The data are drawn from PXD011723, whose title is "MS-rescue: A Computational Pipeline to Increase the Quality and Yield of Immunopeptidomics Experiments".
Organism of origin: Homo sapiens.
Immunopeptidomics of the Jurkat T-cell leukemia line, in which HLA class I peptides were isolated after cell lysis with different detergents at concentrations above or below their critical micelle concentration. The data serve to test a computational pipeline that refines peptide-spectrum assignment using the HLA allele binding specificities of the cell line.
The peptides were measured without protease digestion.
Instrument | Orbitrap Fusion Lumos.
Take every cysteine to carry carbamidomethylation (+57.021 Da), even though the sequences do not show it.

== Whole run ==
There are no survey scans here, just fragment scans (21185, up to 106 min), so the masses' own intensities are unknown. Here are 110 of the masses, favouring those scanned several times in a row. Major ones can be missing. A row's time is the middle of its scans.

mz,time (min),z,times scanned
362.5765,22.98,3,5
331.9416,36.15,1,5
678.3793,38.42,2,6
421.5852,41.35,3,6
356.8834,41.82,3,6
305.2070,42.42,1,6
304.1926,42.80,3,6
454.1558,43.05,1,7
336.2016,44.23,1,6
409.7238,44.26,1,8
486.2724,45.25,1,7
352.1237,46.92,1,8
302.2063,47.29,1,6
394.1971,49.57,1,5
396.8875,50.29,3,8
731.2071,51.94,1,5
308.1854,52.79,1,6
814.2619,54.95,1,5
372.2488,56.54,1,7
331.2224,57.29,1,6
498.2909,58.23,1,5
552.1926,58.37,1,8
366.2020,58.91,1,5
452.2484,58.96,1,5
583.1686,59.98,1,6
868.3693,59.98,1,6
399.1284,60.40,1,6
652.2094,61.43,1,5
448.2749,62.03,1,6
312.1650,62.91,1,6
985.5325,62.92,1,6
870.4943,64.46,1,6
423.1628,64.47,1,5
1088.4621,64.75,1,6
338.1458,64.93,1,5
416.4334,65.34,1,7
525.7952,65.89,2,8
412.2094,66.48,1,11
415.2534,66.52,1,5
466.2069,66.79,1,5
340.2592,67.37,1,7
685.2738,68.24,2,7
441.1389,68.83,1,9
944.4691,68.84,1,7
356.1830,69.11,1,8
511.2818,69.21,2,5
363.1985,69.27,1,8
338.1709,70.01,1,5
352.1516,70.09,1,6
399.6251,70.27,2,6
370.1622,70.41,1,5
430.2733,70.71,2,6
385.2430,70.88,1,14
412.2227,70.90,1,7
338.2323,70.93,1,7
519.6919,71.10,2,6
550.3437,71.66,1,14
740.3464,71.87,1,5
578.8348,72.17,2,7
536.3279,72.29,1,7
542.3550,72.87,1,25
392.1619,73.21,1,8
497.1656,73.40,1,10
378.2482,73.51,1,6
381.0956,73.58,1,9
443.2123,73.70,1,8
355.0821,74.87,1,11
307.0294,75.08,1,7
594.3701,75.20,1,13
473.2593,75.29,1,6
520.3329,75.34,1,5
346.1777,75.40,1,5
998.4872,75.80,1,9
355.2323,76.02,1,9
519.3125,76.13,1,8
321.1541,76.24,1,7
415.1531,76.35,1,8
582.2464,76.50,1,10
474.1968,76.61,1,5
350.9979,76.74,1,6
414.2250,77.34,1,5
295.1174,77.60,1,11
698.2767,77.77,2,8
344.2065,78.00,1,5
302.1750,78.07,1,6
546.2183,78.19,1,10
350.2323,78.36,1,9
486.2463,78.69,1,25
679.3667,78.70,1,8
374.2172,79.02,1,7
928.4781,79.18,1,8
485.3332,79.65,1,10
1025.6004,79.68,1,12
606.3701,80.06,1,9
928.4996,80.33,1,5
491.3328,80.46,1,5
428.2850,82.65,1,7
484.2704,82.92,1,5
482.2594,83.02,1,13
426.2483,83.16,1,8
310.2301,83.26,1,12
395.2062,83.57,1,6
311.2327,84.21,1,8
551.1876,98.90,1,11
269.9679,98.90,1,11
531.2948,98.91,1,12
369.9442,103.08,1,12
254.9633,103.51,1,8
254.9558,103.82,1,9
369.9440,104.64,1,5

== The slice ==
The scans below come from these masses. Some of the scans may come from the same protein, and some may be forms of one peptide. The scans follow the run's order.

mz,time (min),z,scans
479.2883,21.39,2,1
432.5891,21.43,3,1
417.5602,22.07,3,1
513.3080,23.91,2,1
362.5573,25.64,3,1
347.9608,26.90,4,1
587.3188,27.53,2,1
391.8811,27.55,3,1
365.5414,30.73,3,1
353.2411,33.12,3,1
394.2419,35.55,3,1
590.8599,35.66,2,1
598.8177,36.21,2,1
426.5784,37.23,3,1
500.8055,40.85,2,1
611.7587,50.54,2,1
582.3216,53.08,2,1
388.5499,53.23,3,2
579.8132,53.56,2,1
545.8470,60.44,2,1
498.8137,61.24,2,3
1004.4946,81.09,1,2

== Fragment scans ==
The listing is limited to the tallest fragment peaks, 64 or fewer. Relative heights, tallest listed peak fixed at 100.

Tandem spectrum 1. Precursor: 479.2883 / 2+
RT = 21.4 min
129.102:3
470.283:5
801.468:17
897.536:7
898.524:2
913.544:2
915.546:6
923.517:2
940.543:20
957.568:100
Marked peaks: y8 = 801.468, precursor-H2O++ = 470.283, precursor = 957.568
Assignment: RTAGAIRGR (60%)
From: Catenin alpha-1 (CTNNA1, P35221) (or a close relative), if the peptide is right

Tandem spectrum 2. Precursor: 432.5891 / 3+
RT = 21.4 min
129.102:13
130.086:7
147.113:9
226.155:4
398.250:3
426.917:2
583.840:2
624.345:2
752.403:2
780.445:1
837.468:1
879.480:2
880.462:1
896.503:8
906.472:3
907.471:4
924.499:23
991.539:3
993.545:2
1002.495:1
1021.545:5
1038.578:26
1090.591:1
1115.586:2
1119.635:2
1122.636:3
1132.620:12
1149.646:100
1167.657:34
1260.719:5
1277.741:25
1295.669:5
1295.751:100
Marked peaks: y1 +K = 147.113, b3 +RLQ = 398.250, b5 +PE = 624.345, b6 +R = 780.445, b7 +G = 837.468, b8 +S = 924.499, b9 +P = 1021.545, b10 +K = 1149.646, y1-H2O = 129.102, y1-NH3 = 130.086, b8-NH3 = 907.471, b10-NH3 = 1132.620, a8 = 896.503, precursor-NH3+++ = 426.917, precursor = 1295.751, int(PK) = 226.155
Assignment: RLQPERGSPKK (99%)
From: Apoptotic chromatin condensation inducer in the nucleus (ACIN1, Q9UKV3)

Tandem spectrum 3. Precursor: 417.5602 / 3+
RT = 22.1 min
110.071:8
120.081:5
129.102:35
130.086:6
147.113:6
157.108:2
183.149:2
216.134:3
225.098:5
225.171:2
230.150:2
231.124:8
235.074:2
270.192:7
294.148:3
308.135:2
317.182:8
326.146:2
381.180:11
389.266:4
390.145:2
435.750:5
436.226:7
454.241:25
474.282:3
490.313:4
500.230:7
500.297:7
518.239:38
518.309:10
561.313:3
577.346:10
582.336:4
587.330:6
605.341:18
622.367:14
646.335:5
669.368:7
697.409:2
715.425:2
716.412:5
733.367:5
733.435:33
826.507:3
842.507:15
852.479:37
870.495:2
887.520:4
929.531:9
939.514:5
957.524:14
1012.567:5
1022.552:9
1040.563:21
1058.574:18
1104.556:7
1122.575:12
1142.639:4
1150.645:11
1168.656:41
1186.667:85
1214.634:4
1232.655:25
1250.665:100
Marked peaks: y1 +K = 147.113, y2 +M(ox) = 294.148, y3 +S = 381.180, y4 +H = 518.239, y5 +K = 646.335, y6 +S = 733.367, b2 +RL = 270.192, b4 +FT = 518.309, b5 +S = 605.341, b6 +K = 733.435, b7 +H = 870.495, b7++ = 435.750, b8 +S = 957.524, b9 +M(ox) = 1104.556, y1-H2O = 129.102, y1-NH3 = 130.086, y2-CH4SO = 230.150, y3-CH4SO = 317.182, y4-CH4SO = 454.241, y4-H2O = 500.230, y5-CH4SO = 582.336, y6-CH4SO = 669.368, b4-H2O = 500.297, b5-H2O = 587.330, b6-H2O = 715.425, b6-NH3 = 716.412, b7-H2O = 852.479, b8-H2O = 939.514, b9-CH4SO = 1040.563, a3 = 389.266, a4 = 490.313, a5 = 577.346, a8 = 929.531, precursor = 1250.665, immonium H = 110.071, immonium F = 120.081
Assignment: RLFTSKHSM(ox)K (99%)
From: Zinc finger protein ZXDC (ZXDC, Q2QGD7)

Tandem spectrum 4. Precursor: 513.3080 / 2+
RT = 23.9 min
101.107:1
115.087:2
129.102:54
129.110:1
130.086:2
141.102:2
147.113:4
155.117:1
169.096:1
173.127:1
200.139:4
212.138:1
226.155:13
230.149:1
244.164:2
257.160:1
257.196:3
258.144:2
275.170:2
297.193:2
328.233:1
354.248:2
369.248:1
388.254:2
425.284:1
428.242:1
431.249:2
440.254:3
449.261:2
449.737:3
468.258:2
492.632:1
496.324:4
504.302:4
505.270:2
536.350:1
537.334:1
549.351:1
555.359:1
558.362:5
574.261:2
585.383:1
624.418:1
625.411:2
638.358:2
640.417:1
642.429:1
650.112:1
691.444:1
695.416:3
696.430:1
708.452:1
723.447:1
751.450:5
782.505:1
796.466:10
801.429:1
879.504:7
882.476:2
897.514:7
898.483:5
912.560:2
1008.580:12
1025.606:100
Marked peaks: y1 +K = 147.113, y2 +Q = 275.170, y3 +L = 388.254, y5 +GI = 558.362, y6 +H = 695.416, y7 +T = 796.466, y8 +T = 897.514, y8++ = 449.261, b2 +KT = 230.149, b4 +TH = 468.258, b6 +GI = 638.358, b7 +L = 751.450, b8 +Q = 879.504, b8++ = 440.254, y1-H2O = 129.102, y1-NH3 = 130.086, y2-H2O = 257.160, y2-NH3 = 258.144, b2-H2O = 212.138, b8-H2O++ = 431.249, a1 = 101.107, a7 = 723.447, precursor-H2O++ = 504.302, precursor = 1025.606
Assignment: KTTHGILQK (99%)
From: Transforming acidic coiled-coil-containing protein 3 (TACC3, Q9Y6A5)

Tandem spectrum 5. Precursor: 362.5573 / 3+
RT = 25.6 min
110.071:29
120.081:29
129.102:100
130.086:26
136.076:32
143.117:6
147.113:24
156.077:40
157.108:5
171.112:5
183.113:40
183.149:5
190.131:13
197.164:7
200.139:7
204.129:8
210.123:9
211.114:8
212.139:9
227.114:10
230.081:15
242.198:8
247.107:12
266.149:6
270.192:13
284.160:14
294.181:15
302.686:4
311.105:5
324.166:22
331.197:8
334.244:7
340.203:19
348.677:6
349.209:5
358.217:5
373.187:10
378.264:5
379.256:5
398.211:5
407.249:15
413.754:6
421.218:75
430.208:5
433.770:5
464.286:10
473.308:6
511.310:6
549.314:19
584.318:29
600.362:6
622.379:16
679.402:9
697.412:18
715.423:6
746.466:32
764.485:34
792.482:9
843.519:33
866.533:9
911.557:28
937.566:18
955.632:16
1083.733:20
Marked peaks: y1 +K = 147.113, y2 +F = 294.181, y4 +GI = 464.286, b2 +RI = 270.192, b3 +H = 407.249, b3++ = 204.129, b5 +SK = 622.379, b6 +G = 679.402, b6++ = 340.203, b7 +I = 792.482, y1-H2O = 129.102, y1-NH3 = 130.086, b5-H2O++ = 302.686, b6-H2O++ = 331.197, a2 = 242.198, a3 = 379.256, a7 = 764.485, immonium H = 110.071, immonium F = 120.081
Assignment: RIHSKGIFK (99%)
From: BTB/POZ domain-containing protein KCTD18 (KCTD18, Q6PI47)

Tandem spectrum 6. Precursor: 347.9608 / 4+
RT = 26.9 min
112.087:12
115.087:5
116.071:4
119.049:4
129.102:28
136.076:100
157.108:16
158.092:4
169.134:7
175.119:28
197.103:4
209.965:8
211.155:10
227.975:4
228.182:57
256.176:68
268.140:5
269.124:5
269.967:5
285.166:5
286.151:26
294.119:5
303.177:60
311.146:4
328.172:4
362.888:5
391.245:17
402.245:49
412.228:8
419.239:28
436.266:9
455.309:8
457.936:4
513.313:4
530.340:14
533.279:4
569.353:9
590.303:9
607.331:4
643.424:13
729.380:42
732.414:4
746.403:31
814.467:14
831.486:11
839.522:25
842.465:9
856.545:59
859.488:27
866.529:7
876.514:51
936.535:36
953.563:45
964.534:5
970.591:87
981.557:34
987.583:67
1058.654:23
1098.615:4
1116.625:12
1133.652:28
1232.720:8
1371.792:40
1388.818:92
Marked peaks: y1 +R = 175.119, y2 +Q = 303.177, y3 +V = 402.245, y4 +K = 530.340, y5 +L = 643.424, y7 +GR = 856.545, y8 +N = 970.591, y9 +Y = 1133.652, y10 +V = 1232.720, b2 +RV = 256.176, b3 +Y = 419.239, b4 +N = 533.279, b5 +G = 590.303, b6 +R = 746.403, b7 +L = 859.488, b8 +K = 987.583, b9+++ +V = 362.888, y1-H2O = 157.108, y1-NH3 = 158.092, y2-H2O = 285.166, y2-NH3 = 286.151, y4-NH3 = 513.313, y7-NH3 = 839.522, y8-NH3 = 953.563, y9-NH3 = 1116.625, b6-NH3 = 729.380, b7-NH3 = 842.465, a2 = 228.182, a3 = 391.245, precursor = 1388.818, int(NGR) = 328.172, int(GRLK) = 455.309, immonium R-NH3 = 112.087, immonium Y = 136.076
Assignment: RVYNGRLKVQR (99%)
From: Cilia- and flagella-associated protein 298 (CFAP298, P57076)

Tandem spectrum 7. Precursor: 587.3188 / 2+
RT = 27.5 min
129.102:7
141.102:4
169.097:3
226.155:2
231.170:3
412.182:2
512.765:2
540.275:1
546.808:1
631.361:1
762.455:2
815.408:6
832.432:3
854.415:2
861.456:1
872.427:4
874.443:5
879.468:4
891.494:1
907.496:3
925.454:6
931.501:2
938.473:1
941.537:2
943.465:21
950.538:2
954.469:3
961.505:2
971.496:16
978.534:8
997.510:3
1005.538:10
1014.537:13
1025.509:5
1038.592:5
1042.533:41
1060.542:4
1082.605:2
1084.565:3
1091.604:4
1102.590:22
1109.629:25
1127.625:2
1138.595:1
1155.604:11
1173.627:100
Marked peaks: y2 +VL = 231.170, y6 = 762.455, y7 +E = 891.494, y8 +N = 1005.538, y9 +P = 1102.590, b2 +AP = 169.097, b4 +NE = 412.182, b5 +K = 540.275, b7 +M(ox)K = 815.408, b8 +Q = 943.465, b9 +V = 1042.533, y8-CH4SO = 941.537, y9-CH4SO = 1038.592, b8-CH4SO = 879.468, b8-H2O = 925.454, b9-CH4SO = 978.534, b9-NH3 = 1025.509, b9-H2O++ = 512.765, a2 = 141.102, a9 = 1014.537, precursor = 1173.627
Assignment: APNEKM(ox)KQVL (99%)
From: Cilia- and flagella-associated protein 298 (CFAP298, P57076)

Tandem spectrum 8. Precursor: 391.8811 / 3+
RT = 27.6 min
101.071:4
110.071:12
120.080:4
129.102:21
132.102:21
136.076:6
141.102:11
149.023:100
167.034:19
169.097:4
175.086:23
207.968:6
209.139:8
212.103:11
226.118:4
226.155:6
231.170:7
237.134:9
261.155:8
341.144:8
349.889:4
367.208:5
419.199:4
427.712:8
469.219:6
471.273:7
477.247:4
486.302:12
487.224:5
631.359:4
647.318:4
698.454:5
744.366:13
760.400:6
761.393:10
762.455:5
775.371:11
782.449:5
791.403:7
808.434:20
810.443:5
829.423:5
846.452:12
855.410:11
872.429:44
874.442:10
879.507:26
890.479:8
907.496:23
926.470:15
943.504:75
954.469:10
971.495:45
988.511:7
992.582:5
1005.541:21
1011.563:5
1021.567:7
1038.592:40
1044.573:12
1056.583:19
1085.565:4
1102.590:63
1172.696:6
The same neutral mass as scan 7, at another charge and at about the same time. The peaks in common include that scan's b2, y2, y6, y8 and y9.
Marked peaks: y1 +L = 132.102, y2 +V = 231.170, y6 = 762.455, y8 +NE = 1005.541, y9 +P = 1102.590, b2 +AP = 169.097, y6-CH4SO = 698.454, y8-NH3 = 988.511, y9-CH4SO = 1038.592, y9-NH3 = 1085.565, a2 = 141.102, immonium Q = 101.071
Assignment: APNEKM(ox)KQVL (98%)
From: Cilia- and flagella-associated protein 298 (CFAP298, P57076)

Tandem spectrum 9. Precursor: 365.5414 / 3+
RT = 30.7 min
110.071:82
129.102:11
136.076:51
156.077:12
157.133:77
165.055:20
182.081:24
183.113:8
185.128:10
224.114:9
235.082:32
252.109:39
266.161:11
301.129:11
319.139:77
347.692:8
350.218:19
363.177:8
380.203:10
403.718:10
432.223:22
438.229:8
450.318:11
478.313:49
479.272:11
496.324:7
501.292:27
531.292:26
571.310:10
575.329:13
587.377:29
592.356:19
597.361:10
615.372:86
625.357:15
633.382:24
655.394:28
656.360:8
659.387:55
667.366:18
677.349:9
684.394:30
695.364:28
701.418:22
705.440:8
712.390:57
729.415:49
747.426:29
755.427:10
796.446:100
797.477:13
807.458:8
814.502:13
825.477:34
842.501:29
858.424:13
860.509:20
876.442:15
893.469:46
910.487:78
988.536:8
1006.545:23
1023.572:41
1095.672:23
Marked peaks: y1 +Y = 182.081, y2 +H = 319.139, y3 +L = 432.223, y4 +V = 531.292, y5 +K = 659.387, y6 +H = 796.446, y7 +N = 910.487, y8 +L = 1023.572, b2 +AL = 185.128, y2-H2O = 301.129, y7-NH3 = 893.469, y8-NH3 = 1006.545, a2 = 157.133, int(NH-CO) = 224.114, int(NH) = 252.109, int(HK) = 266.161, int(VLH) = 350.218, int(NHK) = 380.203, int(HKVL) = 478.313, int(NHKV) = 479.272, immonium H = 110.071, immonium Y = 136.076
Assignment: ALNHKVLHY (99%)
From: Engulfment and cell motility protein 2 (ELMO2, Q96JJ3)

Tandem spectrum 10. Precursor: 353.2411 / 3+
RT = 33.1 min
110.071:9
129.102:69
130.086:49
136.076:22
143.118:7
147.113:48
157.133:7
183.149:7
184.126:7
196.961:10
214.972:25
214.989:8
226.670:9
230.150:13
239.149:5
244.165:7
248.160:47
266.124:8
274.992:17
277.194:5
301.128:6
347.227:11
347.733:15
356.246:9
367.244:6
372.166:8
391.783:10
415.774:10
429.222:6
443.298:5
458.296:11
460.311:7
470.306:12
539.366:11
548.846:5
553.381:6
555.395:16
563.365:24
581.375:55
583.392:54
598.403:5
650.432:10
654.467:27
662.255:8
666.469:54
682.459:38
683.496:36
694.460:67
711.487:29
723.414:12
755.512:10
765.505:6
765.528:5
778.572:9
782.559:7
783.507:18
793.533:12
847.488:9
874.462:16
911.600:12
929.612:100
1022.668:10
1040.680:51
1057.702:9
Marked peaks: y1 +K = 147.113, y2 +T = 248.160, y3 +V = 347.227, y4 +L = 460.311, y7++ +RIT = 415.774, y8 +V = 929.612, b5 = 598.403, b6 +L = 711.487, b6++ = 356.246, b8 +VT = 911.600, y1-H2O = 129.102, y1-NH3 = 130.086, y2-H2O = 230.150, b3-NH3 = 367.244, b3-NH3++ = 184.126, b5-NH3 = 581.375, b6-NH3 = 694.460, b6-NH3++ = 347.733, b7-NH3 = 793.533, precursor = 1057.702, int(VRIT) = 470.306
Assignment: KVRITLVTK (99%)
From: Proto-oncogene c-Rel (REL, Q04864)

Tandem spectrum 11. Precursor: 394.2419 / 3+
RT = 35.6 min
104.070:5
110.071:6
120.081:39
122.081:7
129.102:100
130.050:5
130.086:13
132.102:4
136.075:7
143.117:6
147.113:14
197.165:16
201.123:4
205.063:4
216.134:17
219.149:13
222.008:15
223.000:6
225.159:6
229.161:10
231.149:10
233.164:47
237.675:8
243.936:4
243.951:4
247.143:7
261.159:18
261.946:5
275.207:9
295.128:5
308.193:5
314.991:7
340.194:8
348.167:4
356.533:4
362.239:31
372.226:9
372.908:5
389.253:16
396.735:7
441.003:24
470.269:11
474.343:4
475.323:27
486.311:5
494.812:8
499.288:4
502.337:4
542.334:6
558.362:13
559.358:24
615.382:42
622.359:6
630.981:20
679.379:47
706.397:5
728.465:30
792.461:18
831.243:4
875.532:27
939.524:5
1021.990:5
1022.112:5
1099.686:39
Marked peaks: y1 +K = 147.113, y2 +K = 275.207, y3 +S = 362.239, y4 +I = 475.323, y5 +M(ox) = 622.359, y6 +G = 679.379, y6++ = 340.194, y7 +I = 792.461, y7++ = 396.735, y8 +F = 939.524, y8++ = 470.269, b3 +KLF = 389.253, b4 +I = 502.337, b5 +G = 559.358, b6 +M(ox) = 706.397, y1-H2O = 129.102, y1-NH3 = 130.086, y4-H2O++ = 229.161, y5-CH4SO = 558.362, y6-CH4SO = 615.382, y6-CH4SO++ = 308.193, y7-CH4SO = 728.465, y8-CH4SO = 875.532, b2-NH3 = 225.159, b3-NH3 = 372.226, b5-NH3 = 542.334, a4 = 474.343, precursor-CH4SO+++ = 372.908, immonium F = 120.081
Assignment: KLFIGM(ox)ISKK (99%)
From: CUGBP Elav-like family member 1 (CELF1, Q92879)

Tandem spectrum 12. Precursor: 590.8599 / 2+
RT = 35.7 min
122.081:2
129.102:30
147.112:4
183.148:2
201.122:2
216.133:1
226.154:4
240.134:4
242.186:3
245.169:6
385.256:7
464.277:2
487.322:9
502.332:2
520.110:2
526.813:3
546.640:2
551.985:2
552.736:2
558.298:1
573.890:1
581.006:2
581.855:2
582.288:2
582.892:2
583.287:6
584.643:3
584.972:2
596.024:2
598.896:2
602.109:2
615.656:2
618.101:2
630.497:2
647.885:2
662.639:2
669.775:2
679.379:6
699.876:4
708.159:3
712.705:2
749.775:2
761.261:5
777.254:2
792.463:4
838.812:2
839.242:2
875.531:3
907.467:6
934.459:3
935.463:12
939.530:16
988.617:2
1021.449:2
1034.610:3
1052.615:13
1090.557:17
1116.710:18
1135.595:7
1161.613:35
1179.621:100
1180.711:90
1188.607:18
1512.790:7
Same neutral mass as scan 11, at another charge and at about the same time. The peaks in common include that scan's b4, y1, y6, y7 and y8.
Marked peaks: y1 +K = 147.112, y6 = 679.379, y7 +I = 792.463, y8 +F = 939.530, y9 +L = 1052.615, y9++ = 526.813, b2 +KL = 242.186, b4 +FI = 502.332, b9 = 1034.610, y1-H2O = 129.102, y8-CH4SO = 875.531, y9-CH4SO = 988.617, precursor-H2O++ = 581.855, precursor = 1180.711
Assignment: KLFIGM(ox)ISKK (90%)
From: CUGBP Elav-like family member 1 (CELF1, Q92879)

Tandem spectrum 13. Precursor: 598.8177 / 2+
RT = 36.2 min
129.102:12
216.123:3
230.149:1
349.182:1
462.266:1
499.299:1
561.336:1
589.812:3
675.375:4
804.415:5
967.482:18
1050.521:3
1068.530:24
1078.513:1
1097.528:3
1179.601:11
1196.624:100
Marked peaks: y3 +SSR = 349.182, y4 +L = 462.266, y5 +V = 561.336, y6 +N = 675.375, y7 +E = 804.415, y8 +Y = 967.482, y9 +T = 1068.530, b2 +KT = 230.149, y9-H2O = 1050.521, precursor-H2O++ = 589.812, precursor = 1196.624
Assignment: KTYENVLSSR (99%)
From: Coiled-coil domain-containing protein 14 (CCDC14, Q49A88)

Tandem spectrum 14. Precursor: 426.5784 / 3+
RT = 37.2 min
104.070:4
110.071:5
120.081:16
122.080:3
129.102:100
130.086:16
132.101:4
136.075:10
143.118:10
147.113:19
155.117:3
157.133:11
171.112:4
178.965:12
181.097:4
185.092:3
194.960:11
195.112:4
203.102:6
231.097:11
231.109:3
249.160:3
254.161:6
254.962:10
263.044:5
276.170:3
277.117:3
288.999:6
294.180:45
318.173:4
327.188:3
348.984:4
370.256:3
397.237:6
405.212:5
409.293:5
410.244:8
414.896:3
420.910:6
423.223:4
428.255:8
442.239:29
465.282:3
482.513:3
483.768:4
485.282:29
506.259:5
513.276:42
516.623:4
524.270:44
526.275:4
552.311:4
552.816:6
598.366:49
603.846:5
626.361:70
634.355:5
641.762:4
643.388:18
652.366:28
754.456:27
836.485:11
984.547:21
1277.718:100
Marked peaks: y1 +K = 147.113, y2 +F = 294.180, y3 +E = 423.223, y4 +T = 524.270, y5 +K = 652.366, y7 +AL = 836.485, y10++ +VRD = 603.846, b2 +AV = 171.112, b4 +RD = 442.239, b5 +A = 513.276, b6 +L = 626.361, b7 +K = 754.456, b8++ +T = 428.255, b9 +E = 984.547, y1-H2O = 129.102, y1-NH3 = 130.086, y2-H2O = 276.170, y3-H2O = 405.212, y4-H2O = 506.259, y5-H2O = 634.355, y5-NH3++ = 318.173, b9-H2O++ = 483.768, a2 = 143.118, a5 = 485.282, a6 = 598.366, precursor = 1277.718, int(TE-CO) = 203.102, int(TE) = 231.097, int(EF) = 277.117, immonium F = 120.081
Assignment: AVRDALKTEFK (99%)
From: ATP synthase F(1) complex subunit epsilon, mitochondrial (ATP5F1E, P56381)

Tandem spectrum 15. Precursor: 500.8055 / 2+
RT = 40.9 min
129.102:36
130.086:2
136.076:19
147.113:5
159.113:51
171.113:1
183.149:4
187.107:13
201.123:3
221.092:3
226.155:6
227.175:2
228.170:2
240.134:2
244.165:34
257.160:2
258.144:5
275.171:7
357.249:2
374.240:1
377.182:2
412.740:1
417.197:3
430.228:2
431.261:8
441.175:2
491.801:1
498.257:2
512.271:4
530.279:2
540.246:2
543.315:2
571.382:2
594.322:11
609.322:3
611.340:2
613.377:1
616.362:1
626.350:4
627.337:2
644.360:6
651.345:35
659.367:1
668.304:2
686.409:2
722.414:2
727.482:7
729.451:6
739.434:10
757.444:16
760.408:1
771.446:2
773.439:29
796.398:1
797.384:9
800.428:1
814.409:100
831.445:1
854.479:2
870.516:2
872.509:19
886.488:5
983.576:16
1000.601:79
Marked peaks: y1 +K = 147.113, y2 +P = 244.165, y3 +I = 357.249, y5 +LT = 571.382, y6 +D = 686.409, y7 +S = 773.439, y8 +V = 872.509, b2 +KV = 228.170, b4 +SD = 430.228, b5 +L = 543.315, b6 +T = 644.360, b7 +I = 757.444, y1-H2O = 129.102, y1-NH3 = 130.086, y2-H2O = 226.155, b6-H2O = 626.350, b6-NH3 = 627.337, b7-H2O = 739.434, a6 = 616.362, a7 = 729.451, precursor-H2O++ = 491.801, precursor = 1000.601, int(SDLT) = 417.197
Assignment: KVSDLTIPK (99%)
From: Pleckstrin homology domain-containing family G member 2 (PLEKHG2, Q9H7P9)

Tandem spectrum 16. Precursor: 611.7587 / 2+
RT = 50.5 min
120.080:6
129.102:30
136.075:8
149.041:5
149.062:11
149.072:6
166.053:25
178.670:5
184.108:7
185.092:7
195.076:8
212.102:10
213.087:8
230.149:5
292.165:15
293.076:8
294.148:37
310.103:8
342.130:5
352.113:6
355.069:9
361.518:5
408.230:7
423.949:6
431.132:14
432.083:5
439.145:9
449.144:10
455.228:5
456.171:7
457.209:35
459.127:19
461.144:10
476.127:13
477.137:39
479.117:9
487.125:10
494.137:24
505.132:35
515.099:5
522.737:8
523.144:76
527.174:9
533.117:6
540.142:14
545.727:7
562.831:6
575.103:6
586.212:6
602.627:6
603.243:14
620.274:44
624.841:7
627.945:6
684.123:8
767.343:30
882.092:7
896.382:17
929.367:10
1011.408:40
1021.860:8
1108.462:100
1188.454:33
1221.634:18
Marked peaks: y1 +M(ox) = 166.053, y2 +K = 294.148, y3 +Y = 457.209, y4 +Y = 620.274, y5 +F = 767.343, y6 +E = 896.382, y7 +D = 1011.408, y8 +P = 1108.462, b2 +NP = 212.102, b4 +DE = 456.171, b5 +F = 603.243, b7 +YY = 929.367, y2-CH4SO = 230.149, y8-H2O++ = 545.727, b2-NH3 = 195.076, b3-NH3 = 310.103, b4-NH3 = 439.145, b5-NH3 = 586.212, a2 = 184.108, int(PD-CO) = 185.092, int(PD) = 213.087, int(YK) = 292.165, int(PDE) = 342.130, int(YYK) = 455.228, immonium F = 120.080, immonium Y = 136.075
Assignment: NPDEFYYKM(ox) (99%)
From: Probable U3 small nucleolar RNA-associated protein 11 (UTP11, Q9Y3A2)

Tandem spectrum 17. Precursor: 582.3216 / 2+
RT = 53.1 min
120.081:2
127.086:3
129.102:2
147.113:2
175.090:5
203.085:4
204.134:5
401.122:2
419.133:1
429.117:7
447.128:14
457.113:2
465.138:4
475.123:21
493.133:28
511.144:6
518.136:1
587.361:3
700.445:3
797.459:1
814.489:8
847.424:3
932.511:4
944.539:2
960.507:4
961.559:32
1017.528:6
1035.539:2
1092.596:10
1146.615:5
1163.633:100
Marked peaks: y1 +K = 147.113, y2 +G = 204.134, y5 +RNI = 587.361, y6 +I = 700.445, y7 +N = 814.489, y8 +F = 961.559, y9 +M = 1092.596, b2 +AM = 203.085, b7 = 847.424, b8 +I = 960.507, b9 +G = 1017.528, y1-H2O = 129.102, y7-NH3 = 797.459, a2 = 175.090, a8 = 932.511, precursor = 1163.633, immonium F = 120.081
Assignment: AMFNIRNIGK (99%)
From: Small ribosomal subunit protein eS1 (RPS3A, P61247)

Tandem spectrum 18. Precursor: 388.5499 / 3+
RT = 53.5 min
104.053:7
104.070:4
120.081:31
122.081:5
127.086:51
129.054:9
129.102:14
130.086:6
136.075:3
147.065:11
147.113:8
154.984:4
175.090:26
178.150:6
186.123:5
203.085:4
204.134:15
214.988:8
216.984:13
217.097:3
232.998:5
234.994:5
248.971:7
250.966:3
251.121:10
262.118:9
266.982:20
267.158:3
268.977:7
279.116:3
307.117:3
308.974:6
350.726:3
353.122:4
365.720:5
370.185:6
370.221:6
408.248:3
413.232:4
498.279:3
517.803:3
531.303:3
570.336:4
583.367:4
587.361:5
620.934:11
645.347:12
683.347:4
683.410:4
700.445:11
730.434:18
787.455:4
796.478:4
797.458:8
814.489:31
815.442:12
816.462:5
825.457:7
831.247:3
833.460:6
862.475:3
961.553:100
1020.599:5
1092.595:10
The same neutral mass as scan 17, in a different charge state and at about the same time. Recurring here: that scan's b2, y1, y2, y5, y6, y7, y8 and y9.
Marked peaks: y1 +K = 147.113, y2 +G = 204.134, y5 +RNI = 587.361, y6 +I = 700.445, y6++ = 350.726, y7 +N = 814.489, y8 +F = 961.553, y9 +M = 1092.595, b2 +AM = 203.085, y1-H2O = 129.102, y1-NH3 = 130.086, y2-H2O = 186.123, y5-NH3 = 570.336, y7-NH3 = 797.458, a2 = 175.090, int(MF-CO) = 251.121, int(FN) = 262.118, int(MF) = 279.116, int(NIRN) = 498.279, int(FNIR) = 531.303, immonium M = 104.053, immonium F = 120.081
Assignment: AMFNIRNIGK (99%)
From: Small ribosomal subunit protein eS1 (RPS3A, P61247)

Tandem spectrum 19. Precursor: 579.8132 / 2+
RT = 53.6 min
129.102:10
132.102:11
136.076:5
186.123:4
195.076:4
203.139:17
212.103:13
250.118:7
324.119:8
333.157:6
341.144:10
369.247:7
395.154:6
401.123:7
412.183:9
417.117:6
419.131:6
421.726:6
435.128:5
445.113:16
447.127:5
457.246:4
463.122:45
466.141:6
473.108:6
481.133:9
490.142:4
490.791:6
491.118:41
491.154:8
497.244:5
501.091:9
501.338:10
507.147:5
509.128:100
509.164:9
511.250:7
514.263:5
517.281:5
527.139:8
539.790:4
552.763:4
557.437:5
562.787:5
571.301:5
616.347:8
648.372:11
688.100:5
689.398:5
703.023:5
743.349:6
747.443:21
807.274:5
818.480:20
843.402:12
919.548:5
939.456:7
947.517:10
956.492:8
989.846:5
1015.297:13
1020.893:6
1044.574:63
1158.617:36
Marked peaks: y1 +L = 132.102, y2 +A = 203.139, y5 +GKI = 501.338, y6 +M(ox) = 648.372, y7 +V = 747.443, y8 +A = 818.480, y9 +E = 947.517, y10 +P = 1044.574, b2 +NP = 212.103, b3 +E = 341.144, b4 +A = 412.183, b5 +V = 511.250, b8 +M(ox)GK = 843.402, b9 +I = 956.492, b10++ +A = 514.263, b2-NH3 = 195.076, b3-NH3 = 324.119, b4-NH3 = 395.154, b9-NH3 = 939.456, precursor-NH3++ = 571.301, precursor = 1158.617, int(M(ox)GK) = 333.157
Assignment: NPEAVM(ox)GKIAL (99%)
From: ER degradation-enhancing alpha-mannosidase-like protein 3 (EDEM3, Q9BZQ6)

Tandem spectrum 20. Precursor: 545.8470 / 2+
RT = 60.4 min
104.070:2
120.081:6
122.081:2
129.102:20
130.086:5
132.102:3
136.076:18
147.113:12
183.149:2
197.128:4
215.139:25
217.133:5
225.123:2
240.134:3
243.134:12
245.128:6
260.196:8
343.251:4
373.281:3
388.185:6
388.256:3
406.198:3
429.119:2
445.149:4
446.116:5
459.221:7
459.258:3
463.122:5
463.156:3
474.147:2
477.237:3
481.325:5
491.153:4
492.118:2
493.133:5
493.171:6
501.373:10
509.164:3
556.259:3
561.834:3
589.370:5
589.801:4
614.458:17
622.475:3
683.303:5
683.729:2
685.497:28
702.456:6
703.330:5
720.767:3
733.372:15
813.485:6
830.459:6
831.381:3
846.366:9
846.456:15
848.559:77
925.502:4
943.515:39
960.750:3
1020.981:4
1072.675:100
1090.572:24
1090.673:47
Marked peaks: y1 +K = 147.113, y2 +L = 260.196, y3 +I = 373.281, y4 +K = 501.373, y5 +I = 614.458, y6 +A = 685.497, y6++ = 343.251, y7 +Y = 848.559, y8++ +L = 481.325, b2 +EL = 243.134, b3 +Y = 406.198, b4 +A = 477.237, y1-H2O = 129.102, y1-NH3 = 130.086, b2-H2O = 225.123, b3-H2O = 388.185, b4-H2O = 459.221, b7-H2O = 813.485, a2 = 215.139, immonium Y = 136.076
Assignment: ELYAIKILK (99%)
From: Protein kinase C alpha type (PRKCA, P17252) (or a close relative)

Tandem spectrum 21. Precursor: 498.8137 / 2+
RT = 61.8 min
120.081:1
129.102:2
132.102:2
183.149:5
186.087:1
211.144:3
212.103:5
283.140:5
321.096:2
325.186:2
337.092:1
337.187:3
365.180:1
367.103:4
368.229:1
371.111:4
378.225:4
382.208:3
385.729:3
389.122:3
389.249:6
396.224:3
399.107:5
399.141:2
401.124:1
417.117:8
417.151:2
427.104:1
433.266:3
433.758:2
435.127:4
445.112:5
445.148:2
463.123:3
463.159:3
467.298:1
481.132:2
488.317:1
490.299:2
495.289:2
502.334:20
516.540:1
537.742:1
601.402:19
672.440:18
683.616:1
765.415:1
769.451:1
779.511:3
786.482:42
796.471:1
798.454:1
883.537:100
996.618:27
Marked peaks: y1 +I = 132.102, y3 +TR = 389.249, y4 +I = 502.334, y5 +V = 601.402, y6 +A = 672.440, y7 +N = 786.482, y8 +P = 883.537, b2 +LP = 211.144, b3 +N = 325.186, b4 +A = 396.224, b5 +V = 495.289, b8++ +ITR = 433.266, y7-NH3 = 769.451, y8-NH3++ = 433.758, a2 = 183.149, a4 = 368.229, a5 = 467.298, precursor-NH3++ = 490.299, precursor = 996.618, int(NA) = 186.087, int(PN) = 212.103, int(PNA) = 283.140, int(PNAV) = 382.208
Assignment: LPNAVITRI (99%)
From: DNA polymerase epsilon subunit 3 (POLE3, Q9NRF9)

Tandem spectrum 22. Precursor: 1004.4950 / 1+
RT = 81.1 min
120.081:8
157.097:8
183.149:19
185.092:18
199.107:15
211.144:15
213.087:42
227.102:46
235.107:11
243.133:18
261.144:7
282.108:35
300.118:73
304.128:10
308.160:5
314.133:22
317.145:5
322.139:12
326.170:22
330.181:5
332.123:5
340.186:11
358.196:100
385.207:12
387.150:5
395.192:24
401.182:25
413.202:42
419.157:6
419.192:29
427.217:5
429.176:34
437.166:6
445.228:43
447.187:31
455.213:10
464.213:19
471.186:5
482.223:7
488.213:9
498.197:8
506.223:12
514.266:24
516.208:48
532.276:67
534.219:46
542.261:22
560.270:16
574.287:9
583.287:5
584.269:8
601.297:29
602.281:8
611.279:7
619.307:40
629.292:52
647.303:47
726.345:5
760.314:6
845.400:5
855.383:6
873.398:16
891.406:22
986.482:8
Marked peaks: y2 +EL = 261.144, y3 +P = 358.196, y4 +S = 445.228, y8 = 891.406, b2 +LP = 211.144, b3 +D = 326.170, b4 +S = 413.202, b5 +F = 560.270, b6 +S = 647.303, b8 +PE = 873.398, y2-H2O = 243.133, y3-H2O = 340.186, y4-H2O = 427.217, y5-H2O = 574.287, b4-H2O = 395.192, b5-H2O = 542.261, b6-H2O = 629.292, b7-H2O = 726.345, b8-H2O = 855.383, a2 = 183.149, a4 = 385.207, a5 = 532.276, a6 = 619.307, a8 = 845.400, precursor-H2O = 986.482, int(PDS-H2O) = 282.108, int(PDS) = 300.118, int(SFS-H2O) = 304.128, int(SPE) = 314.133, int(SFS) = 322.139, int(SFSP) = 419.192, int(DSFS) = 437.166, int(PDSF) = 447.187, int(PDSFS) = 534.219, immonium F = 120.081
Assignment: LPDSFSPEL (99%)
From: Beta-adrenergic receptor kinase 1 (GRK2, P25098)

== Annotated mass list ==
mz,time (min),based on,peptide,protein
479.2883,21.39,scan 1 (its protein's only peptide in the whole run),RTAGAIRGR (uncertain),"CTNNA1 (or a close relative), if the peptide is right (rests on one peptide)"
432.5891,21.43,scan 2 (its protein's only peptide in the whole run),RLQPERGSPKK,ACIN1 (rests on one peptide)
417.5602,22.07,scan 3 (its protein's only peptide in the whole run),RLFTSKHSM(ox)K,ZXDC (rests on one peptide)
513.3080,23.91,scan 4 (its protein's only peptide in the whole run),KTTHGILQK,TACC3 (rests on one peptide)
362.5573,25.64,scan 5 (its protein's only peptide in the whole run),RIHSKGIFK,KCTD18 (rests on one peptide)
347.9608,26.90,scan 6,RVYNGRLKVQR,CFAP298
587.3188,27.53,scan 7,APNEKM(ox)KQVL,CFAP298
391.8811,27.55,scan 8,APNEKM(ox)KQVL,CFAP298
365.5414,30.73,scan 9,ALNHKVLHY,ELMO2
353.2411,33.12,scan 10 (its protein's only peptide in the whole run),KVRITLVTK,REL (rests on one peptide)
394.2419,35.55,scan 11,KLFIGM(ox)ISKK,CELF1
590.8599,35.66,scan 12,KLFIGM(ox)ISKK,CELF1
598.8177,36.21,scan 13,KTYENVLSSR,CCDC14
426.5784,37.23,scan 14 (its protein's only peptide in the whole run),AVRDALKTEFK,ATP5F1E (rests on one peptide)
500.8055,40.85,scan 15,KVSDLTIPK,PLEKHG2
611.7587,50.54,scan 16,NPDEFYYKM(ox),UTP11
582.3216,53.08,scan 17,AMFNIRNIGK,RPS3A
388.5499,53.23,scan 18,AMFNIRNIGK,RPS3A
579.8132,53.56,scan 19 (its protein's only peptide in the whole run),NPEAVM(ox)GKIAL,EDEM3 (rests on one peptide)
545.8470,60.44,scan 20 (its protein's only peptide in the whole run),ELYAIKILK,PRKCA (or a close relative) (rests on one peptide)
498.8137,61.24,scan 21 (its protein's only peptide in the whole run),LPNAVITRI,POLE3 (rests on one peptide)
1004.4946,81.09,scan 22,LPDSFSPEL,GRK2

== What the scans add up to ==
- Scans 6, 7 and 8: 2 peptides of Cilia- and flagella-associated protein 298 (CFAP298, P57076). These scans cover residues 33-43 and 103-112 of its 290 residues.